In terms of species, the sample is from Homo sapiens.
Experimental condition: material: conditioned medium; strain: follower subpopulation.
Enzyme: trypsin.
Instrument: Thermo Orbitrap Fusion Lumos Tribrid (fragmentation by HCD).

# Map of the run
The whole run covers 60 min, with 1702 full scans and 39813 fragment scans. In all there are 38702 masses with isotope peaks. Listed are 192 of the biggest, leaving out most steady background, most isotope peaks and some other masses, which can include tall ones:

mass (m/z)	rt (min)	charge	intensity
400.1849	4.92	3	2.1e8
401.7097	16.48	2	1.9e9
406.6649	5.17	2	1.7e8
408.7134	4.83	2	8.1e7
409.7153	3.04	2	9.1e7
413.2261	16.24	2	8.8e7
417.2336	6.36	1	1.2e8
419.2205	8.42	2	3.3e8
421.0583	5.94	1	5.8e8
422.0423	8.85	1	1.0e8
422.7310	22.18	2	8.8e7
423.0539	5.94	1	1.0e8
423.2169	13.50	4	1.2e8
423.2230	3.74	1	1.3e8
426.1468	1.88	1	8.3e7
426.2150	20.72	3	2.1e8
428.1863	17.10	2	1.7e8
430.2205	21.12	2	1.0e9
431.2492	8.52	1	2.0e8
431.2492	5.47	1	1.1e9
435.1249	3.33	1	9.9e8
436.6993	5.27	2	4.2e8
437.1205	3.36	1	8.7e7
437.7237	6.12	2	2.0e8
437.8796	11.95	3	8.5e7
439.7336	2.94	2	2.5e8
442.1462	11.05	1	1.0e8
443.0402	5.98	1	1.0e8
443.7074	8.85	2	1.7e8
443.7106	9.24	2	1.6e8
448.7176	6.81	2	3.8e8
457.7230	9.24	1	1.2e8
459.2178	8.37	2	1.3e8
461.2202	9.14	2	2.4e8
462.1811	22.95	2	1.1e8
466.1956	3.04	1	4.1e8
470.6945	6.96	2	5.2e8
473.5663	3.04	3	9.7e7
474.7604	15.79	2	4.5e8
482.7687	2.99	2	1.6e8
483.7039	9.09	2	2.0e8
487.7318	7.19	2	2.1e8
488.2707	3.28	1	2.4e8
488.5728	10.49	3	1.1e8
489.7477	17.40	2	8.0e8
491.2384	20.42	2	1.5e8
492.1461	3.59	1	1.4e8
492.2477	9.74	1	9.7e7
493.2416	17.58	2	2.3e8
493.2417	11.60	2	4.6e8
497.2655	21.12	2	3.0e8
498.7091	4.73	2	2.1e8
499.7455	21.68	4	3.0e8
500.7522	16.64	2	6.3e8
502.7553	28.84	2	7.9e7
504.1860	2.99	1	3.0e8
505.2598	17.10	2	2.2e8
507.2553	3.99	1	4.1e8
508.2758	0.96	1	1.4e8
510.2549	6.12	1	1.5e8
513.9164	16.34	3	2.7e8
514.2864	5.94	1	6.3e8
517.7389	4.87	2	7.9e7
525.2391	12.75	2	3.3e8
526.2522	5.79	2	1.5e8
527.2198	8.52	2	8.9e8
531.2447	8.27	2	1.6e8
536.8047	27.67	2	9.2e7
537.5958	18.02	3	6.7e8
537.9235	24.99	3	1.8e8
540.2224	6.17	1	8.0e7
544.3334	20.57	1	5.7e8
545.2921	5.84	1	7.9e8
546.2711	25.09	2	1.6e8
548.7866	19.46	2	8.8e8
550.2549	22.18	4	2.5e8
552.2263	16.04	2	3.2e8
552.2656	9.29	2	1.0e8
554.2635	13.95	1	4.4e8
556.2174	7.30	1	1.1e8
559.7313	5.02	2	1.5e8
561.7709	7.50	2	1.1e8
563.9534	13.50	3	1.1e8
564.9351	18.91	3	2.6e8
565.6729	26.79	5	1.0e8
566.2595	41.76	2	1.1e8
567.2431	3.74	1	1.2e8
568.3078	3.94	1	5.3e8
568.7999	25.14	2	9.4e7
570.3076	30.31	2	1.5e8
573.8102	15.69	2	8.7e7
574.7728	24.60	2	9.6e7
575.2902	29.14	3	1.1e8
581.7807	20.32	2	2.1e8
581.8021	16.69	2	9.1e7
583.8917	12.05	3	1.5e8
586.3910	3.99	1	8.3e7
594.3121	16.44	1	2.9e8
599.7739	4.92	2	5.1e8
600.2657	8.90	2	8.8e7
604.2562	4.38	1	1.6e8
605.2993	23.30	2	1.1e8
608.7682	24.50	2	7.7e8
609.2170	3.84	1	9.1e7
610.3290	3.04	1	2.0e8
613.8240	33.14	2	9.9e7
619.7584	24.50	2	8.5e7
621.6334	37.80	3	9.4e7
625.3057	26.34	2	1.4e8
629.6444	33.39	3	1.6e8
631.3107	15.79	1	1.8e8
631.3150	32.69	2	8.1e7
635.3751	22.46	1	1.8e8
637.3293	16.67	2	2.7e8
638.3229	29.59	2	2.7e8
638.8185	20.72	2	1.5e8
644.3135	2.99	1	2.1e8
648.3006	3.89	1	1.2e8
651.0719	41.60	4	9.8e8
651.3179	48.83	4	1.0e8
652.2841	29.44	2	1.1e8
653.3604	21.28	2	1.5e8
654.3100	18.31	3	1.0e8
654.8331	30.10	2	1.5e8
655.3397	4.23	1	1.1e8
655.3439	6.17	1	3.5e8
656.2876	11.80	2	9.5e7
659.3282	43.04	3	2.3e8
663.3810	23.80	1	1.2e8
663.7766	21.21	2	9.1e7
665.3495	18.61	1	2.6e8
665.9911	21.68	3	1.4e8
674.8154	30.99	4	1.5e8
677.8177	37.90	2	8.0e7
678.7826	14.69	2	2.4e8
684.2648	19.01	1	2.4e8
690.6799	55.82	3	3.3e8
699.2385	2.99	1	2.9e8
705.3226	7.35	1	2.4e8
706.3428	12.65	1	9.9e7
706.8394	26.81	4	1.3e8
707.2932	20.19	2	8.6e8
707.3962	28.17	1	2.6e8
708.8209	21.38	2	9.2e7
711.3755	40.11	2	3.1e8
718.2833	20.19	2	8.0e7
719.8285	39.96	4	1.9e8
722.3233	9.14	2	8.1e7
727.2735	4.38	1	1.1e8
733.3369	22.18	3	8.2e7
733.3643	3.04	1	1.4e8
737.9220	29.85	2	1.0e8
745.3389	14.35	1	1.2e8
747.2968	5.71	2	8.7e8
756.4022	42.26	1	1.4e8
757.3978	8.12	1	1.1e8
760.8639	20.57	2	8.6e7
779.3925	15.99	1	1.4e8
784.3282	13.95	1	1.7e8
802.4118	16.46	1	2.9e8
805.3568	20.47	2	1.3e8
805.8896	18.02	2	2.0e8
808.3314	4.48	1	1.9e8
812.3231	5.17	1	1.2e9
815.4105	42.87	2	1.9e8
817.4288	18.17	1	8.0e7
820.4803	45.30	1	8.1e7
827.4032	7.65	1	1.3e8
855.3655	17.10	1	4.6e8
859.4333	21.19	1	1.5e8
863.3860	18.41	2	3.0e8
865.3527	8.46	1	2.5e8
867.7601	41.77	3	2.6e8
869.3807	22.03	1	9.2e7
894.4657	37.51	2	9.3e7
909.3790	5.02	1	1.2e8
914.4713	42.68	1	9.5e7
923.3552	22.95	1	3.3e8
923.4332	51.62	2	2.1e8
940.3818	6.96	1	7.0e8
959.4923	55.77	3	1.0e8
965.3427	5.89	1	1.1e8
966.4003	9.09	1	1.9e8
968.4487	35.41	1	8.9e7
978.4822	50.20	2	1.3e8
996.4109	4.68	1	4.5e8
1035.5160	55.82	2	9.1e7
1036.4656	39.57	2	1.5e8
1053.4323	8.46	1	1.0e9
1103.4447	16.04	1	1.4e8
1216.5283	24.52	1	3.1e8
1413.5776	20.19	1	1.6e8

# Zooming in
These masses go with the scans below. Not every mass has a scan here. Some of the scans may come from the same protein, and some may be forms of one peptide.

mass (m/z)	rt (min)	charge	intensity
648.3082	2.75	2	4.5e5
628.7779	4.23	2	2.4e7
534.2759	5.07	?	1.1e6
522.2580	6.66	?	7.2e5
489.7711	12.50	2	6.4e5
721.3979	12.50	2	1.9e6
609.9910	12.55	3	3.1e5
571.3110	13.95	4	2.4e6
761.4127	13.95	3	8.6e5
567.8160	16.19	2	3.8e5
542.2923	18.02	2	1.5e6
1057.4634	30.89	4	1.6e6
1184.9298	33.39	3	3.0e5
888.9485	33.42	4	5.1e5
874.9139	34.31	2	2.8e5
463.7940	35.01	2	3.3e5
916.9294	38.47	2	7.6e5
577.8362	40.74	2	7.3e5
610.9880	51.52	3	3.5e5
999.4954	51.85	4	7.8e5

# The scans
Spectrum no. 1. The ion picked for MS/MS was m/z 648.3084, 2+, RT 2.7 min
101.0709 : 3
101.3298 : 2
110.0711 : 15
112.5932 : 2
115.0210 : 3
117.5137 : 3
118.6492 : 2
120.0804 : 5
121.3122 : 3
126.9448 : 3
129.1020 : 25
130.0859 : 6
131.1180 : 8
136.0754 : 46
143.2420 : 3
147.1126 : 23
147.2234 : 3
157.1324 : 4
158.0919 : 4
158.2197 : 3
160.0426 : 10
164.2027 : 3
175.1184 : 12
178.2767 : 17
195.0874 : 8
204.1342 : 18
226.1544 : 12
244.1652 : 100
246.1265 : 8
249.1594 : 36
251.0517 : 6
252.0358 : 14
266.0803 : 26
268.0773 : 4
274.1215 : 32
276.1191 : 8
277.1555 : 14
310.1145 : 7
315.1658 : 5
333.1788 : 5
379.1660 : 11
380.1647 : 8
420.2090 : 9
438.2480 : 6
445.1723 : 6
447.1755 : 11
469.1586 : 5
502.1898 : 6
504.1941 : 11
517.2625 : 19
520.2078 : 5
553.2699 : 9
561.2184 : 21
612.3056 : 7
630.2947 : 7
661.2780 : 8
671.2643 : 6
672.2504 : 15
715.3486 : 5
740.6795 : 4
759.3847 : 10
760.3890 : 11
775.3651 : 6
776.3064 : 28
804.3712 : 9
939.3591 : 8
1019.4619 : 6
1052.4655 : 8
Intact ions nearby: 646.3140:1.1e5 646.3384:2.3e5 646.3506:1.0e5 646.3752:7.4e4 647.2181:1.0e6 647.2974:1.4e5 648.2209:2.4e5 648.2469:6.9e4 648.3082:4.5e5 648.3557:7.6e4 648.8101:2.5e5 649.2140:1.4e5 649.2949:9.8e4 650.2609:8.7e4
Call: LYSQGGHGHDPK, 0.65
Fragment assignments: 147.1126: y1 +K | 244.1652: y2 +P | 553.2699: y5 +GHD | 804.3712: y8 +GGH | 1019.4619: y10 +SQ | 277.1555: b2 +LY | 1052.4655: b10 | 129.1020: y1-H2O | 130.0859: y1-NH3 | 226.1544: y2-H2O | 249.1594: a2 | 310.1145: internal-GHD | 380.1647: internal-QGGH | 447.1755: internal-HGHD | 101.0709: Imm-Q | 110.0711: Imm-H | 136.0754: Imm-Y

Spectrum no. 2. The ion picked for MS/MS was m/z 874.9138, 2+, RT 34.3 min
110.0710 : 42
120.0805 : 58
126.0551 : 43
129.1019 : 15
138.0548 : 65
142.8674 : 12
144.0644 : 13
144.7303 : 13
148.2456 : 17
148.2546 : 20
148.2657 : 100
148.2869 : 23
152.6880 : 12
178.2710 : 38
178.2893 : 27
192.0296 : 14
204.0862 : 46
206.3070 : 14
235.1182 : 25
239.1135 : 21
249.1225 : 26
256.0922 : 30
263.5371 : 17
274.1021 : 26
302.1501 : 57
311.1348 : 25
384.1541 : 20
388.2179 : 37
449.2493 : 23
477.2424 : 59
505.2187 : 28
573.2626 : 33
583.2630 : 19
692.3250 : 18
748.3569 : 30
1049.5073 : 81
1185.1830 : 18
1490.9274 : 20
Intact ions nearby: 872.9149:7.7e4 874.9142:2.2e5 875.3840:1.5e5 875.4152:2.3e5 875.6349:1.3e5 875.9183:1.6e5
Call: DGTQQAVPLEHPSSPW, 0.80
Fragment assignments: 302.1501: y2 +PW | 573.2626: y5 +PSS | 1049.5073: y9 | 274.1021: b3 +DGT | 692.3250: y6-H2O | 256.0922: b3-H2O | 384.1541: b4-H2O | 477.2424: internal-PLEH | 110.0710: Imm-H

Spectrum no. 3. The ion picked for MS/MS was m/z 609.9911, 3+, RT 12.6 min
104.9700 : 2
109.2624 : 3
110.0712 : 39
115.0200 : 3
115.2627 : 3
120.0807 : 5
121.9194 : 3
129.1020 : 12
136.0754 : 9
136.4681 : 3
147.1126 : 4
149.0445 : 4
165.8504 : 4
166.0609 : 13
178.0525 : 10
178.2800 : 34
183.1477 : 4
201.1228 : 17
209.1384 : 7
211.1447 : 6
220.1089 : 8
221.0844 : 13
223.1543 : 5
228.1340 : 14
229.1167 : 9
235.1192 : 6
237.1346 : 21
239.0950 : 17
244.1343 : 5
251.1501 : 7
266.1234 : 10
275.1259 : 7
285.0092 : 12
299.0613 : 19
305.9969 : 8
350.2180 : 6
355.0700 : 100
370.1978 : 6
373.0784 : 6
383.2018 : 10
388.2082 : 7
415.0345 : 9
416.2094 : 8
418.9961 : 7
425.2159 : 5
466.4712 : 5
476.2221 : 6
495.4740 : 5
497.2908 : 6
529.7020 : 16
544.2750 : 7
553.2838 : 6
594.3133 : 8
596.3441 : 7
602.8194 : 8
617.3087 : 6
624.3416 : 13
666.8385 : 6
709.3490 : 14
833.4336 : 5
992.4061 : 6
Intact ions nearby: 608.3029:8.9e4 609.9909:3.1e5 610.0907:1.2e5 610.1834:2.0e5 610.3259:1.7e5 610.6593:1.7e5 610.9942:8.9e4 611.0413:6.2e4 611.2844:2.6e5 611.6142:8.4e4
Call: VHIHHPPEASVQIHQV, 0.85
Fragment assignments: 383.2018: y3 +HQV | 237.1346: b2 +VH | 350.2180: b3 +I | 624.3416: b5 +HH | 553.2838: b10 2+ | 602.8194: b11 2+ +V | 666.8385: b12 2+ +Q | 228.1340: y2-H2O | 229.1167: y2-NH3 | 594.3133: y11-NH3 2+ | 544.2750: b10-H2O 2+ | 209.1384: a2 | 596.3441: a5 | 388.2082: internal-HIH | 110.0712: Imm-H

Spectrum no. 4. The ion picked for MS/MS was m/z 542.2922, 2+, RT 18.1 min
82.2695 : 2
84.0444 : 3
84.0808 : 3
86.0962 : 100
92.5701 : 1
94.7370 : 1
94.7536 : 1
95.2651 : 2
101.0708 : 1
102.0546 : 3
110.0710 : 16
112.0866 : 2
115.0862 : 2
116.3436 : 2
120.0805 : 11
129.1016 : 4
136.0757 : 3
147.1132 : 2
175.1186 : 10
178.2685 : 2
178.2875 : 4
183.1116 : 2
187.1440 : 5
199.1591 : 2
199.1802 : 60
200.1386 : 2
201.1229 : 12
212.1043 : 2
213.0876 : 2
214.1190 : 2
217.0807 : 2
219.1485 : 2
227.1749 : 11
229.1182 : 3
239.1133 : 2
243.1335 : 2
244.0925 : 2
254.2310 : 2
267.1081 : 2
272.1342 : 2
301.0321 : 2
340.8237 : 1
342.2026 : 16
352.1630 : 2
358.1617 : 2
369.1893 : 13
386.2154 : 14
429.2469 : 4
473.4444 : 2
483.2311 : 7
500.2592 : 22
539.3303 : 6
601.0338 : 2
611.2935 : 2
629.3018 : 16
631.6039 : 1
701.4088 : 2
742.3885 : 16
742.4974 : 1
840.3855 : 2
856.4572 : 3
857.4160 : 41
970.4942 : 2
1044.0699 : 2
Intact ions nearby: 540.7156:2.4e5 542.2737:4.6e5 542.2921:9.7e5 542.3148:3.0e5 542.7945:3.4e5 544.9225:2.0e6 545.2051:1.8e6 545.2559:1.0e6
Call: LIDIENPNR, 0.99
Fragment assignments: 175.1186: y1 +R | 386.2154: y3 +PN | 500.2592: y4 +N | 629.3018: y5 +E | 742.3885: y6 +I | 857.4160: y7 +D | 970.4942: y8 +I | 227.1749: b2 +LI | 342.2026: b3 +D | 272.1342: y2-NH3 | 369.1893: y3-NH3 | 483.2311: y4-NH3 | 611.2935: y5-H2O | 840.3855: y7-NH3 | 199.1802: a2 | 201.1229: internal-ID-CO | 212.1043: internal-NP | 229.1182: internal-ID | 243.1335: internal-IE | 244.0925: internal-EN | 358.1617: internal-DIE | 84.0444: Imm-E-H2O | 86.0962: Imm-L/I | 102.0546: Imm-E | 112.0866: Imm-R-NH3

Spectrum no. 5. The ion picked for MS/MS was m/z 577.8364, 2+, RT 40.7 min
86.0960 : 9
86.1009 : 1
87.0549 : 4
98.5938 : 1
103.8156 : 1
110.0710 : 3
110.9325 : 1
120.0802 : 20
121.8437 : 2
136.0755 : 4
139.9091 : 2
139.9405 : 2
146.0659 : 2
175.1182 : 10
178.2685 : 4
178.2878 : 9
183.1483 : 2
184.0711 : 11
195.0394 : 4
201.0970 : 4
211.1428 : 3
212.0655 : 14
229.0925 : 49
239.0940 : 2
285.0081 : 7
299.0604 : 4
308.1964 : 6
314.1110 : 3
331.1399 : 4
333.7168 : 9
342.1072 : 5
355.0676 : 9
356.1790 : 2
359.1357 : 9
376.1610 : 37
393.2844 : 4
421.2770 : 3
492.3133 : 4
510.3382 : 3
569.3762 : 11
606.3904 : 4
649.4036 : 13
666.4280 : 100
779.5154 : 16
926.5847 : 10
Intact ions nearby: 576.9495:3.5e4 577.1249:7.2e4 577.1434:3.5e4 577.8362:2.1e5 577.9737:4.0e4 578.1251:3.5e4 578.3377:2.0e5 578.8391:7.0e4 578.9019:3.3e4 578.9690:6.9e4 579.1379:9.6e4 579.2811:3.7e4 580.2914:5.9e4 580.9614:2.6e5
Call: NNFLPPIIAR, 0.99
Fragment assignments: 175.1182: y1 +R | 569.3762: y5 | 666.4280: y6 +P | 333.7168: y6 2+ | 779.5154: y7 +L | 926.5847: y8 +F | 229.0925: b2 +NN | 376.1610: b3 +F | 649.4036: y6-NH3 | 212.0655: b2-NH3 | 359.1357: b3-NH3 | 87.0549: a1 | 201.0970: a2 | 183.1483: internal-LP-CO | 211.1428: internal-LP | 308.1964: internal-LPP | 421.2770: internal-LPPI | 492.3133: internal-PPIIA | 86.0960: Imm-L/I | 120.0802: Imm-F

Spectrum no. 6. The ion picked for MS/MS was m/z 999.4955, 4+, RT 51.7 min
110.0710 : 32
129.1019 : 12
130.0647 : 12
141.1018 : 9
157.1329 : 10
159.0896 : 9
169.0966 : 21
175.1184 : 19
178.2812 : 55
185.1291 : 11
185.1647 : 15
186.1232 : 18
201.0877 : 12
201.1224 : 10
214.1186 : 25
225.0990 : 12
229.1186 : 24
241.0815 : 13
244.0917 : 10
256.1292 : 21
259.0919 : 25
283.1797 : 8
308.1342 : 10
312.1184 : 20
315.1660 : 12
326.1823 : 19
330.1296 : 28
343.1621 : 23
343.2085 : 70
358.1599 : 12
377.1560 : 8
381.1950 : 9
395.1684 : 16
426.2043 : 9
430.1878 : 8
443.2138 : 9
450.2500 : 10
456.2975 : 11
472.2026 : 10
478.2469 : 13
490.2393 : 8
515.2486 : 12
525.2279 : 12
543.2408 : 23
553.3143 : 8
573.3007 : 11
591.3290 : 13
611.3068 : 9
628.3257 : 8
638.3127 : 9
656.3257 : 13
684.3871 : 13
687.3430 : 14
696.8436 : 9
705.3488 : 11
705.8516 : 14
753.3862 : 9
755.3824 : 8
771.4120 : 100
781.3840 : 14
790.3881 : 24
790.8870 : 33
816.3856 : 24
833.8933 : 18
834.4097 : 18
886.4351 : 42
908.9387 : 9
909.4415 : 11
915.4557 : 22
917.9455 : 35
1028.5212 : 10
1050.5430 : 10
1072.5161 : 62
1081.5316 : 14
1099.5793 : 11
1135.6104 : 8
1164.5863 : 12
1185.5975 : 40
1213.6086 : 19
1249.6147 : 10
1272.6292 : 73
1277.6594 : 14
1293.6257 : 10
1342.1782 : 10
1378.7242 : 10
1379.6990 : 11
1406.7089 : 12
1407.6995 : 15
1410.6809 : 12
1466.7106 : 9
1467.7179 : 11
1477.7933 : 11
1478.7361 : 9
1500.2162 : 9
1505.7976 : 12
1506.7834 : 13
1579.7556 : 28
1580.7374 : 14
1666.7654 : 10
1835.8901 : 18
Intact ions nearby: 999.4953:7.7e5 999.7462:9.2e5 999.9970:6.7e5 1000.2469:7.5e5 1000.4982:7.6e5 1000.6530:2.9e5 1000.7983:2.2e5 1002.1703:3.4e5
Call: GGVEEALVENSVETRPPPWLPASP[Oxidation]GHSLWDSNNIPAR, 0.90
Fragment assignments: 175.1184: y1 +R | 343.2085: y3 +PA | 456.2975: y4 +I | 684.3871: y6 +NN | 771.4120: y7 +S | 886.4351: y8 +D | 1072.5161: y9 +W | 1185.5975: y10 +L | 1272.6292: y11 +S | 705.3488: y12 2+ +H | 1466.7106: y13 +G | 1579.7556: y14 +P[Oxidation] | 790.3881: y14 2+ | 833.8933: y15 2+ +S | 917.9455: y17 2+ +PA | 1164.5863: y21 2+ | 214.1186: b3 +GGV | 343.1621: b4 +E | 472.2026: b5 +E | 543.2408: b6 +A | 656.3257: b7 +L | 755.3824: b8 +V | 834.4097: b16 2+ | 1293.6257: b25 2+ | 326.1823: y3-NH3 | 553.3143: y5-NH3 | 696.8436: y12-NH3 2+ | 781.3840: y14-H2O 2+ | 908.9387: y17-H2O 2+ | 909.4415: y17-NH3 2+ | 525.2279: b6-H2O | 638.3127: b7-H2O | 186.1232: a3 | 315.1660: a4 | 515.2486: a6 | 628.3257: a7 | 141.1018: internal-PA-CO | 157.1329: internal-AL-CO | 169.0966: internal-PA | 185.1291: internal-AL | 201.0877: internal-EA | 201.1224: internal-SL | 225.0990: internal-HS | 229.1186: internal-VE | 241.0815: internal-EE-H2O | 244.0917: internal-EN | 256.1292: internal-PAS | 259.0919: internal-EE | 308.1342: internal-P[Oxidation]GH | 312.1184: internal-EEA-H2O | 330.1296: internal-EEA | 358.1599: internal-VEE | 395.1684: internal-SP[Oxidation]GH | 443.2138: internal-EEAL | 478.2469: internal-PPPW | 591.3290: internal-PPPWL | 110.0710: Imm-H | 159.0896: Imm-W | 705.8516: y12 2+ isotope | 790.8870: y14 2+ isotope | 1467.7179: y13 isotope

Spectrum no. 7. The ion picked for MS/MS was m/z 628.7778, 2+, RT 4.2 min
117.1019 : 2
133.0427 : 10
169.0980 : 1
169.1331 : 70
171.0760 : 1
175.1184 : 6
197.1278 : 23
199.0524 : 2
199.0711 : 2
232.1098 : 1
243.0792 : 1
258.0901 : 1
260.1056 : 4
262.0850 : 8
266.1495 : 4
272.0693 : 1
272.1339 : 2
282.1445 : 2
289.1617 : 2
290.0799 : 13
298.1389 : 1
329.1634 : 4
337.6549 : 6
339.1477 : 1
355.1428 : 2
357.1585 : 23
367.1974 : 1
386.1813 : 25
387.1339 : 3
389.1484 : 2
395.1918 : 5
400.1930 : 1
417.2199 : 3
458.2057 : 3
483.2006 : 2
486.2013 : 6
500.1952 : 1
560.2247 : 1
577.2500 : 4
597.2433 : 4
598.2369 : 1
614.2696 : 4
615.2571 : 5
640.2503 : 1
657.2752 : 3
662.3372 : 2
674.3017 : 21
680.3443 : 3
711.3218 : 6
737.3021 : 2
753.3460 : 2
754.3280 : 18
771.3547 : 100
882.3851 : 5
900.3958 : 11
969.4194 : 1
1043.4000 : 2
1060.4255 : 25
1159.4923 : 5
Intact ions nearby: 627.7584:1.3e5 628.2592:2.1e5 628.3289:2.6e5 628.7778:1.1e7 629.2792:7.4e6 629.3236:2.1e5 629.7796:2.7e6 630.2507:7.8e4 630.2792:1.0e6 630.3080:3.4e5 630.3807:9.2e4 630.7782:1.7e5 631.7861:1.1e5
Call: PVC[Carbamidomethyl]EPPC[Carbamidomethyl]QNR, 0.99
Fragment assignments: 175.1184: y1 +R | 289.1617: y2 +N | 417.2199: y3 +Q | 577.2500: y4 +C[Carbamidomethyl] | 674.3017: y5 +P | 337.6549: y5 2+ | 771.3547: y6 +P | 386.1813: y6 2+ | 900.3958: y7 +E | 1060.4255: y8 +C[Carbamidomethyl] | 1159.4923: y9 +V | 197.1278: b2 +PV | 357.1585: b3 +C[Carbamidomethyl] | 486.2013: b4 +E | 272.1339: y2-NH3 | 400.1930: y3-NH3 | 560.2247: y4-NH3 | 657.2752: y5-NH3 | 754.3280: y6-NH3 | 882.3851: y7-H2O | 1043.4000: y8-NH3 | 339.1477: b3-H2O | 169.1331: a2 | 329.1634: a3 | 458.2057: a4 | 232.1098: internal-VC[Carbamidomethyl]-CO | 258.0901: internal-PC[Carbamidomethyl] | 260.1056: internal-VC[Carbamidomethyl] | 262.0850: internal-C[Carbamidomethyl]E-CO | 272.0693: internal-C[Carbamidomethyl]E-H2O | 290.0799: internal-C[Carbamidomethyl]E | 355.1428: internal-PPC[Carbamidomethyl] | 387.1339: internal-C[Carbamidomethyl]EP | 389.1484: internal-VC[Carbamidomethyl]E | 483.2006: internal-PPC[Carbamidomethyl]Q | 597.2433: internal-PPC[Carbamidomethyl]QN | 133.0427: Imm-C(cam)

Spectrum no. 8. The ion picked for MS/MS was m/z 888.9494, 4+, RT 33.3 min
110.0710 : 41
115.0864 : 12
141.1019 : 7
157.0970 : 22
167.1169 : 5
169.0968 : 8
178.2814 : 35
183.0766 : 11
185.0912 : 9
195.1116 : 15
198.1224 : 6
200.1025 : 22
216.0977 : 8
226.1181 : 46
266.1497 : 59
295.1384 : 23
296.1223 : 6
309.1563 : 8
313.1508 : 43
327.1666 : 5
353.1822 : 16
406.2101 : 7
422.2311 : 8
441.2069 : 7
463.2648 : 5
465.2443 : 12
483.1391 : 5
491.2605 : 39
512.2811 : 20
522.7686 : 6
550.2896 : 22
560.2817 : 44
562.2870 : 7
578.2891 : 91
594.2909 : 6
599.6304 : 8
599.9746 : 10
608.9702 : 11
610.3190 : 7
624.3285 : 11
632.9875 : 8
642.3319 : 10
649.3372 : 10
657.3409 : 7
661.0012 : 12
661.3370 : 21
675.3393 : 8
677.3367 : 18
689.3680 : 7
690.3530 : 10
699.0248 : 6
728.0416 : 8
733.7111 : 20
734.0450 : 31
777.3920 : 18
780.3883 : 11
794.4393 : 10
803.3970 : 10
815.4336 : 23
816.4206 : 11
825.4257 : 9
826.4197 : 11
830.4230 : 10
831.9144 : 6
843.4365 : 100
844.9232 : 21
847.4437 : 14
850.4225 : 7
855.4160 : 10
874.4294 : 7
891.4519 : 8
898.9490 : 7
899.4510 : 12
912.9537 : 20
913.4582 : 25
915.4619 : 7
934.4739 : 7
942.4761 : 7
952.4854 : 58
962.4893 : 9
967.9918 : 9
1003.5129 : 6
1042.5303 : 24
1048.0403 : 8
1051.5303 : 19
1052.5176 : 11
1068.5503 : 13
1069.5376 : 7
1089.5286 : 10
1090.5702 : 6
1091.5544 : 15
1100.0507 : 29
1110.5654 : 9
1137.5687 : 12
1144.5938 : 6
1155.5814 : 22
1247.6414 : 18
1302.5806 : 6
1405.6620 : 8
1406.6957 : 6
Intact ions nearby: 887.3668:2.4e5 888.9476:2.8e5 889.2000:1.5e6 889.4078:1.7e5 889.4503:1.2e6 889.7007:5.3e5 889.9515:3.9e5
Call: AQPPAPQSPPAPQSPPAGTLSGLSQTHPSQQHVGLS, 0.90
Fragment assignments: 512.2811: y5 | 855.4160: y8 +SQQ | 952.4854: y9 +P | 1089.5286: y10 +H | 1405.6620: y13 +SQT | 831.9144: y16 2+ +SGL | 1051.5303: y21 2+ | 1100.0507: y22 2+ +P | 733.7111: y22 3+ | 200.1025: b2 +AQ | 465.2443: b5 +PPA | 690.3530: b7 +PQ | 777.3920: b8 +S | 874.4294: b9 +P | 1042.5303: b11 +PA | 934.4739: y9-H2O | 1091.5544: y22-NH3 2+ | 1247.6414: y25-NH3 2+ | 183.0766: b2-NH3 | 226.1181: internal-PAG | 266.1497: internal-PPA | 295.1384: internal-PQS-H2O | 313.1508: internal-PQS | 327.1666: internal-PAGT | 353.1822: internal-SPPA | 441.2069: internal-PSQQ | 491.2605: internal-PPAPQ | 578.2891: internal-PPAPQS | 677.3367: internal-PSQQHV | 110.0710: Imm-H | 734.0450: y22 3+ isotope

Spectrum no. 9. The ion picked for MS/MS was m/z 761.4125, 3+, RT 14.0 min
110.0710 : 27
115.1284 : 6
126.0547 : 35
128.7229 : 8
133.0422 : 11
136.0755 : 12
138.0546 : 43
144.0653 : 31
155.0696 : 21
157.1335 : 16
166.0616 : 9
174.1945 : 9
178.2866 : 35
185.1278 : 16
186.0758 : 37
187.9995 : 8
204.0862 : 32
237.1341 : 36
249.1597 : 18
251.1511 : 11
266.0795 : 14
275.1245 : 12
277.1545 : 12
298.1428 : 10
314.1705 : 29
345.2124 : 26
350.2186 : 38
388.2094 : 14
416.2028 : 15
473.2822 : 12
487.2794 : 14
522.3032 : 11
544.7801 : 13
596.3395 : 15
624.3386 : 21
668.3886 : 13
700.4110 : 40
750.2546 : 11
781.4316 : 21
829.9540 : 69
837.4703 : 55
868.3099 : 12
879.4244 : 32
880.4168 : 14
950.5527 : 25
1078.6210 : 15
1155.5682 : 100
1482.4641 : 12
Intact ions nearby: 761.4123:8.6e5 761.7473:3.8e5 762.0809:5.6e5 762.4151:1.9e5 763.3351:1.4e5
Against scan 3, the neutral mass is about 454.26 Da heavier. Shared peaks include that scan's b2, b3 and b5. Shifted by that mass: scan 3's y3 to 837.4703 (y7 here).
Call: VHIHHPPEASVQIHQVAQVR, 0.99
Fragment assignments: 473.2822: y4 | 700.4110: y6 +QV | 837.4703: y7 +H | 950.5527: y8 +I | 1078.6210: y9 +Q | 668.3886: y12 2+ +ASV | 781.4316: y14 2+ +PE | 829.9540: y15 2+ +P | 237.1341: b2 +VH | 350.2186: b3 +I | 487.2794: b4 +H | 624.3386: b5 +H | 596.3395: a5 | 298.1428: internal-PEA | 388.2094: internal-HIH | 110.0710: Imm-H

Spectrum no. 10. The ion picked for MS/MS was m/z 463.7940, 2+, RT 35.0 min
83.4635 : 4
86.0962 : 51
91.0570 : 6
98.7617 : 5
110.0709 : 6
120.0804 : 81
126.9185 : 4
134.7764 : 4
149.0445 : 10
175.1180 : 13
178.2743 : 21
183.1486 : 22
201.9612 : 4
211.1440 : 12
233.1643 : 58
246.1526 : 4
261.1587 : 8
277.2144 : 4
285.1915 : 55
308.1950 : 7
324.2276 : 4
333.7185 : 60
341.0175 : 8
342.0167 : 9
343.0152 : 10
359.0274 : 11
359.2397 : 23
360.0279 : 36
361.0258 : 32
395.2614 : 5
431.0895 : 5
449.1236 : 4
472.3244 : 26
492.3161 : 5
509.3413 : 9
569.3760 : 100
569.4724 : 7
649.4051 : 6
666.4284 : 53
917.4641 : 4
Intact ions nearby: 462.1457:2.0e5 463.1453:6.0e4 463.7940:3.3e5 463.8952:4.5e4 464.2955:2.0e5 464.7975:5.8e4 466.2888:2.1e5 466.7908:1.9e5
Against scan 5, this peptide measures about 228.08 Da lighter. Recurring here: that scan's y1, y5, y6 and y6 2+.
Call: FLPPIIAR, 0.99
Fragment assignments: 175.1180: y1 +R | 246.1526: y2 +A | 359.2397: y3 +I | 472.3244: y4 +I | 569.3760: y5 +P | 285.1915: y5 2+ | 666.4284: y6 +P | 333.7185: y6 2+ | 261.1587: b2 +FL | 649.4051: y6-NH3 | 233.1643: a2 | 183.1486: internal-LP-CO | 211.1440: internal-LP | 308.1950: internal-LPP | 324.2276: internal-PII | 395.2614: internal-PIIA | 492.3161: internal-PPIIA | 86.0962: Imm-L/I | 120.0804: Imm-F

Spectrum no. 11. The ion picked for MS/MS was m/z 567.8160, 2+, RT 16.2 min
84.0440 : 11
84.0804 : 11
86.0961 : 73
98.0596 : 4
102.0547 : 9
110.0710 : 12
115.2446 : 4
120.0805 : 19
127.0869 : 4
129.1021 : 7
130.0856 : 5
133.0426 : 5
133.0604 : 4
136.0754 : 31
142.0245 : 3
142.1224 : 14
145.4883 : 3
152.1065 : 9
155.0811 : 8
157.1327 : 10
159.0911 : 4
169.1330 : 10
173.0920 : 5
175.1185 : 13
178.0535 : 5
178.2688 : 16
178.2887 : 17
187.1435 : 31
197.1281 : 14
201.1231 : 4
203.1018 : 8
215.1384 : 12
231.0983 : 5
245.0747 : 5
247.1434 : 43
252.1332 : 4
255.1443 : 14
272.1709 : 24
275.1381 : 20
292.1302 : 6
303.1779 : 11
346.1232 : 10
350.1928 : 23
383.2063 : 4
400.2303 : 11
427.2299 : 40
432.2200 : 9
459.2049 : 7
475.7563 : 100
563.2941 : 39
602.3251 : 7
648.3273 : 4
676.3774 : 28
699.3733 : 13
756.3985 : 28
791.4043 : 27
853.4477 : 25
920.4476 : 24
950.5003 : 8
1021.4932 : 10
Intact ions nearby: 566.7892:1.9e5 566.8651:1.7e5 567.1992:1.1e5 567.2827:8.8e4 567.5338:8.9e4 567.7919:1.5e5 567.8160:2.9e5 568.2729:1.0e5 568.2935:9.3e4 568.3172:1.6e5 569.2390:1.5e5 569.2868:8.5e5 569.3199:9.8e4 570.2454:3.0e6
Call: ALPPGPGLEQR, 0.99
Fragment assignments: 175.1185: y1 +R | 303.1779: y2 +Q | 432.2200: y3 +E | 602.3251: y5 +GL | 699.3733: y6 +P | 350.1928: y6 2+ | 756.3985: y7 +G | 853.4477: y8 +P | 427.2299: y8 2+ | 950.5003: y9 +P | 475.7563: y9 2+ | 157.1327: a2 | 252.1332: internal-PPG | 84.0440: Imm-E-H2O | 86.0961: Imm-L/I | 102.0547: Imm-E

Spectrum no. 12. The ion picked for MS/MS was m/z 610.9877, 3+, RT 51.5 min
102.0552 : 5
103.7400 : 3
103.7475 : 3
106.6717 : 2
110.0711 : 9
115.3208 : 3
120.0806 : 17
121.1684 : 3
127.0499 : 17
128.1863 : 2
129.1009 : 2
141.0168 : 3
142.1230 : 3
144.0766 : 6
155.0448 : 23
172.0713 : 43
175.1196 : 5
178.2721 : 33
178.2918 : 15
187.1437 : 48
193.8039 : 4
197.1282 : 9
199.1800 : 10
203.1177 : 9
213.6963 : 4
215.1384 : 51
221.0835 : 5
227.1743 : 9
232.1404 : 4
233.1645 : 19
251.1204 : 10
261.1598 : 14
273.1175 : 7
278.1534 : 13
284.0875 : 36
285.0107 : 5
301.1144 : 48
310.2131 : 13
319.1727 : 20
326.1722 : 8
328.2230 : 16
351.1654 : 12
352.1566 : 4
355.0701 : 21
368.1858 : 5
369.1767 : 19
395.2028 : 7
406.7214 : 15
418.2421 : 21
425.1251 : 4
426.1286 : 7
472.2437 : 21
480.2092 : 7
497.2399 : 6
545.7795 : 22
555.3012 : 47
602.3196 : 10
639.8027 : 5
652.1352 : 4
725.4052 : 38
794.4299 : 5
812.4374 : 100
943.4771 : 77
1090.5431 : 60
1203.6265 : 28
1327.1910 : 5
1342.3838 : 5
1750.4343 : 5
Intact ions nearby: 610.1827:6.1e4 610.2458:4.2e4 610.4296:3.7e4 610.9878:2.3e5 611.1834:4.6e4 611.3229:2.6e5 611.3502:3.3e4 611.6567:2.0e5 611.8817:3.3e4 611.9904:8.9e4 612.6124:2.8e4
Call: GNEITLLFMSGIHVSGR, 0.99
Fragment assignments: 175.1196: y1 +R | 232.1404: y2 +G | 319.1727: y3 +S | 418.2421: y4 +V | 555.3012: y5 +H | 278.1534: y5 2+ | 725.4052: y7 +GI | 812.4374: y8 +S | 406.7214: y8 2+ | 943.4771: y9 +M | 472.2437: y9 2+ | 1090.5431: y10 +F | 545.7795: y10 2+ | 1203.6265: y11 +L | 602.3196: y11 2+ | 172.0713: b2 +GN | 301.1144: b3 +E | 794.4299: y8-H2O | 155.0448: b2-NH3 | 284.0875: b3-NH3 | 497.2399: b5-H2O | 144.0766: a2 | 273.1175: a3 | 187.1437: internal-IT-CO | 197.1282: internal-IT-H2O | 199.1800: internal-LL-CO | 215.1384: internal-IT | 227.1743: internal-LL | 233.1645: internal-LF-CO | 261.1598: internal-LF | 310.2131: internal-ITL-H2O | 328.2230: internal-ITL | 395.2028: internal-SGIH | 102.0552: Imm-E | 110.0711: Imm-H | 120.0806: Imm-F

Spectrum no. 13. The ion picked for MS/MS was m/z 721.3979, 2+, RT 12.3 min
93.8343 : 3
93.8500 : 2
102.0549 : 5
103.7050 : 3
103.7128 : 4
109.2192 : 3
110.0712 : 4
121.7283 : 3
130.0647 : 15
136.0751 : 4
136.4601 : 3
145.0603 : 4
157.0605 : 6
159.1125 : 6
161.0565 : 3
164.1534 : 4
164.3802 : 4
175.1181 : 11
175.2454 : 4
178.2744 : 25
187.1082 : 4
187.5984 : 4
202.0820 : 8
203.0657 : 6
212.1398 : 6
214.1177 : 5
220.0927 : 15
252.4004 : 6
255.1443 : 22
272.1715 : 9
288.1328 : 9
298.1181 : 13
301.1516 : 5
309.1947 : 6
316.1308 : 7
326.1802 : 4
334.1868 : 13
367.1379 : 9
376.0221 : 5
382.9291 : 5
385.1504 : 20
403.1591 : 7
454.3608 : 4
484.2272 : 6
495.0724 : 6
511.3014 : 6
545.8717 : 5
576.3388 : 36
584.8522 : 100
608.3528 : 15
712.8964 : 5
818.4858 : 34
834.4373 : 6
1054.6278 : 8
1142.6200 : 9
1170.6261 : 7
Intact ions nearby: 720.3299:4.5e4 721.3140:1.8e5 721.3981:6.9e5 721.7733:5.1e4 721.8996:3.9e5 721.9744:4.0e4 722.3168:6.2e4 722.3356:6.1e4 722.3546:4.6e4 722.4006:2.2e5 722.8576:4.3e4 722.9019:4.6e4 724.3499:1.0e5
Call: SGEPPRPLPPAAPR, 0.99
Fragment assignments: 175.1181: y1 +R | 272.1715: y2 +P | 511.3014: y5 +PAA | 608.3528: y6 +P | 818.4858: y8 +PL | 584.8522: y11 2+ +PPR | 145.0603: b2 +SG | 834.4373: b8 | 1170.6261: b12 | 255.1443: y2-NH3 | 326.1802: y3-NH3 | 1054.6278: y10-NH3 | 576.3388: y11-NH3 2+ | 712.8964: precursor-NH3 2+ | 102.0549: Imm-E

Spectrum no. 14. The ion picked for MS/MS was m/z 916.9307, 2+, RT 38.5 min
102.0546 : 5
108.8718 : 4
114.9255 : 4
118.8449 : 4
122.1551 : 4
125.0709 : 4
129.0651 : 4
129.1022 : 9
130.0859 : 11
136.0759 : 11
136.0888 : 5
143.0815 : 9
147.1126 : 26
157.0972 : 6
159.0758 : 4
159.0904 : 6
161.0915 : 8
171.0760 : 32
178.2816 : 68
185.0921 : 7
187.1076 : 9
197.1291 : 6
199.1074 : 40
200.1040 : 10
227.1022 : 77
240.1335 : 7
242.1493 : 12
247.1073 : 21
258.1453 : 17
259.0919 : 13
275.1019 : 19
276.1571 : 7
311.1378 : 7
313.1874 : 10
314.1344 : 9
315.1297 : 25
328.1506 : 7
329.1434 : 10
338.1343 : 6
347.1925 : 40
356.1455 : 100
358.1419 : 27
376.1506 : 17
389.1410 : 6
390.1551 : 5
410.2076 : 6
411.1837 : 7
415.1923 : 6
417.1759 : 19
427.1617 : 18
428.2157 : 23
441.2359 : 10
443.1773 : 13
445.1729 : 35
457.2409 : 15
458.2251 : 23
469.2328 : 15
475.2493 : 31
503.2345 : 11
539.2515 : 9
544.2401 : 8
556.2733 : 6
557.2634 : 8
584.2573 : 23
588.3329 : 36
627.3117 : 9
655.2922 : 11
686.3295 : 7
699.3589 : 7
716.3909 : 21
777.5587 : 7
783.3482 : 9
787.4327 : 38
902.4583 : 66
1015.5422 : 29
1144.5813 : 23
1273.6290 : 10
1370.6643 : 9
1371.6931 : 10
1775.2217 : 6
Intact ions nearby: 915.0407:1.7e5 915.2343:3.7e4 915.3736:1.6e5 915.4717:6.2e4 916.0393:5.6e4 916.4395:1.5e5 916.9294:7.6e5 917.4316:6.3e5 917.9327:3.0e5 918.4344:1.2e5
Call: [Gln->pyro-Glu]-QYTSPEEIDAQLQAEK, 0.99
Fragment assignments: 147.1126: y1 +K | 276.1571: y2 +E | 347.1925: y3 +A | 475.2493: y4 +Q | 588.3329: y5 +L | 716.3909: y6 +Q | 787.4327: y7 +A | 902.4583: y8 +D | 1015.5422: y9 +I | 1144.5813: y10 +E | 1273.6290: y11 +E | 1370.6643: y12 +P | 275.1019: b2 +[Gln->pyro-Glu]-QY | 376.1506: b3 +T | 129.1022: y1-H2O | 130.0859: y1-NH3 | 258.1453: y2-H2O | 457.2409: y4-H2O | 458.2251: y4-NH3 | 699.3589: y6-NH3 | 358.1419: b3-H2O | 445.1729: b4-H2O | 247.1073: a2 | 157.0972: internal-SP-CO | 185.0921: internal-SP | 199.1074: internal-PE-CO | 200.1040: internal-AQ | 227.1022: internal-PE | 242.1493: internal-QL | 259.0919: internal-EE | 313.1874: internal-AQL | 314.1344: internal-SPE | 315.1297: internal-DAQ | 329.1434: internal-QAE | 338.1343: internal-PEE-H2O | 356.1455: internal-PEE | 428.2157: internal-IDAQ | 443.1773: internal-SPEE | 469.2328: internal-PEEI | 584.2573: internal-PEEID | 655.2922: internal-PEEIDA | 102.0546: Imm-E | 136.0759: Imm-Y

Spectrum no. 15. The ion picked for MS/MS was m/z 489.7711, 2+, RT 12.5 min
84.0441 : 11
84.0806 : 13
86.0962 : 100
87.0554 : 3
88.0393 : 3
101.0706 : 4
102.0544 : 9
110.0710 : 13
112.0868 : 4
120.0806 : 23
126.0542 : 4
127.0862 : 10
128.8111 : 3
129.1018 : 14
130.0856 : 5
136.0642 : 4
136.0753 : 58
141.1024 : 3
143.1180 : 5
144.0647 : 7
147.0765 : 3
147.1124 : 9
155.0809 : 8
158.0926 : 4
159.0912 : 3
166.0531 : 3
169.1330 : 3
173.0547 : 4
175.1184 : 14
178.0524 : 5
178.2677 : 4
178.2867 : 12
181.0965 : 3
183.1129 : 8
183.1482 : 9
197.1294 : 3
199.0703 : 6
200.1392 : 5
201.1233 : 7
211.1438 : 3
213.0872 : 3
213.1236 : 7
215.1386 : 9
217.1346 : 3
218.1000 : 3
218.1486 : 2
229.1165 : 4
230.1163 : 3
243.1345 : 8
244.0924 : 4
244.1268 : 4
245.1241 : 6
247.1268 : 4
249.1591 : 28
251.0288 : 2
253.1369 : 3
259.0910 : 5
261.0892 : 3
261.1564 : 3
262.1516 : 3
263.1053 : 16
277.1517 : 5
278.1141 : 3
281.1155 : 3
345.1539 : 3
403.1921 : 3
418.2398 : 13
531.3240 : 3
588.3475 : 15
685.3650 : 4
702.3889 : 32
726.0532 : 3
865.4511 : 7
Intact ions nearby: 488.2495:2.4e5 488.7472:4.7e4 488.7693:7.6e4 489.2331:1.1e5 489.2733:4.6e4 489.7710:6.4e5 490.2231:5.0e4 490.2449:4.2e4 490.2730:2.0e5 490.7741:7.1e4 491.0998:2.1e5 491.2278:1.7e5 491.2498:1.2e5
Call: IYNGIGVSR, 0.99
Fragment assignments: 175.1184: y1 +R | 262.1516: y2 +S | 418.2398: y4 +GV | 531.3240: y5 +I | 588.3475: y6 +G | 702.3889: y7 +N | 865.4511: y8 +Y | 277.1517: b2 +IY | 158.0926: y1-NH3 | 245.1241: y2-NH3 | 685.3650: y7-NH3 | 249.1591: a2 | 244.1268: internal-GVS | 278.1141: internal-YN | 86.0962: Imm-L/I | 87.0554: Imm-N | 112.0868: Imm-R-NH3 | 136.0753: Imm-Y

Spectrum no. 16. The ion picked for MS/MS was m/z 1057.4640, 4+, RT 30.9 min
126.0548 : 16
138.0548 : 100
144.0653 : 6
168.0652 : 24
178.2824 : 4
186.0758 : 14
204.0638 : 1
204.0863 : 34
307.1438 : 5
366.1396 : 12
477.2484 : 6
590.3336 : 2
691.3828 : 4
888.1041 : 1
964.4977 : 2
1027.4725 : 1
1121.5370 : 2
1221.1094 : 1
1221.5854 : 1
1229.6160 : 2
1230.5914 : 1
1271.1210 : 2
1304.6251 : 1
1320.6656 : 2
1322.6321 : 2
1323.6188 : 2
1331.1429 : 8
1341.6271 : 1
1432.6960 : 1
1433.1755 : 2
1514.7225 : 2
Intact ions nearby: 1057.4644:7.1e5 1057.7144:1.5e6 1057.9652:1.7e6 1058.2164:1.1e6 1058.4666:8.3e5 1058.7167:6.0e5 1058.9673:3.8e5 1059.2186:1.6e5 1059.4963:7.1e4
Call: RLNLTHC[Carbamidomethyl]QDINEC[Carbamidomethyl]LTLGLC[Carbamidomethyl]K with an N-glycan of about 1769 Da, composition not settled, 0.90
Fragment assignments: 307.1438: y2 +C[Carbamidomethyl]K | 477.2484: y4 +GL | 590.3336: y5 +L | 691.3828: y6 +T | 964.4977: y8 +C[Carbamidomethyl]L | 1320.6656: y11 +INE | 138.0548: HexNAc fragment | 144.0653: HexNAc fragment | 168.0652: HexNAc-2H2O | 186.0758: HexNAc-H2O | 204.0863: HexNAc | 366.1396: HexHexNAc | 1229.6160: Y0 2+ | 1331.1429: Y1 2+ | 1432.6960: Y2 2+

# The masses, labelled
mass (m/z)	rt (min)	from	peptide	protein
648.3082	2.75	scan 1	LYSQGGHGHDPK (uncertain)	LTBP2, if the peptide is right
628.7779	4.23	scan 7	PVC[Carbamidomethyl]EPPC[Carbamidomethyl]QNR	LTBP2
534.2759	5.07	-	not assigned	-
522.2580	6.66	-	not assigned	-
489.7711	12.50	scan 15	IYNGIGVSR	DCBLD2
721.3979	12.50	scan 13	SGEPPRPLPPAAPR	LTBP2
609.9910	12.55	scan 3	VHIHHPPEASVQIHQV	LTBP2
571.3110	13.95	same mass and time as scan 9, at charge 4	VHIHHPPEASVQIHQVAQVR	LTBP2
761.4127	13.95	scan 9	VHIHHPPEASVQIHQVAQVR	LTBP2
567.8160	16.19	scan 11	ALPPGPGLEQR	LTBP2
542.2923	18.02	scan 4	LIDIENPNR	PDAP1
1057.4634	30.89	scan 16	RLNLTHC[Carbamidomethyl]QDINEC[Carbamidomethyl]LTLGLC[Carbamidomethyl]K carrying about 1769 Da of N-glycan of unsettled composition	LTBP2
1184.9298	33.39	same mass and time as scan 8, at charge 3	AQPPAPQSPPAPQSPPAGTLSGLSQTHPSQQHVGLS	LTBP2
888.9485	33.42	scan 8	AQPPAPQSPPAPQSPPAGTLSGLSQTHPSQQHVGLS	LTBP2
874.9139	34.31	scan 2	DGTQQAVPLEHPSSPW (uncertain)	LTBP2, if the peptide is right
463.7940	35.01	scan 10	FLPPIIAR	DCBLD2
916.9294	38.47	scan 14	[Gln->pyro-Glu]-QYTSPEEIDAQLQAEK	PDAP1
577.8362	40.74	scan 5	NNFLPPIIAR	DCBLD2
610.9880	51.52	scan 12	GNEITLLFMSGIHVSGR	DCBLD2
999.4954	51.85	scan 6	GGVEEALVENSVETRPPPWLPASP[Oxidation]GHSLWDSNNIPAR	LTBP2

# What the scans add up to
- Scans 3, 6, 7, 8, 9, 11, 13 and 16: 8 peptides of Latent-transforming growth factor beta-binding protein 2 (LTBP2, Q14767). These scans cover residues 189-198, 260-295, 314-324, 476-546 and 614-633 of its 1821 residues. Scans 1 and 2 may belong here too.
- Scans 4 and 14: 2 peptides of 28 kDa heat- and acid-stable phosphoprotein (PDAP1, Q13442). These scans cover residues 16-31 and 80-88 of its 181 residues.
- Scans 5, 10, 12 and 15: 4 peptides of Discoidin, CUB and LCCL domain-containing protein 2 (DCBLD2, Q96PD2). These scans cover residues 133-141, 162-178 and 418-427 of its 775 residues.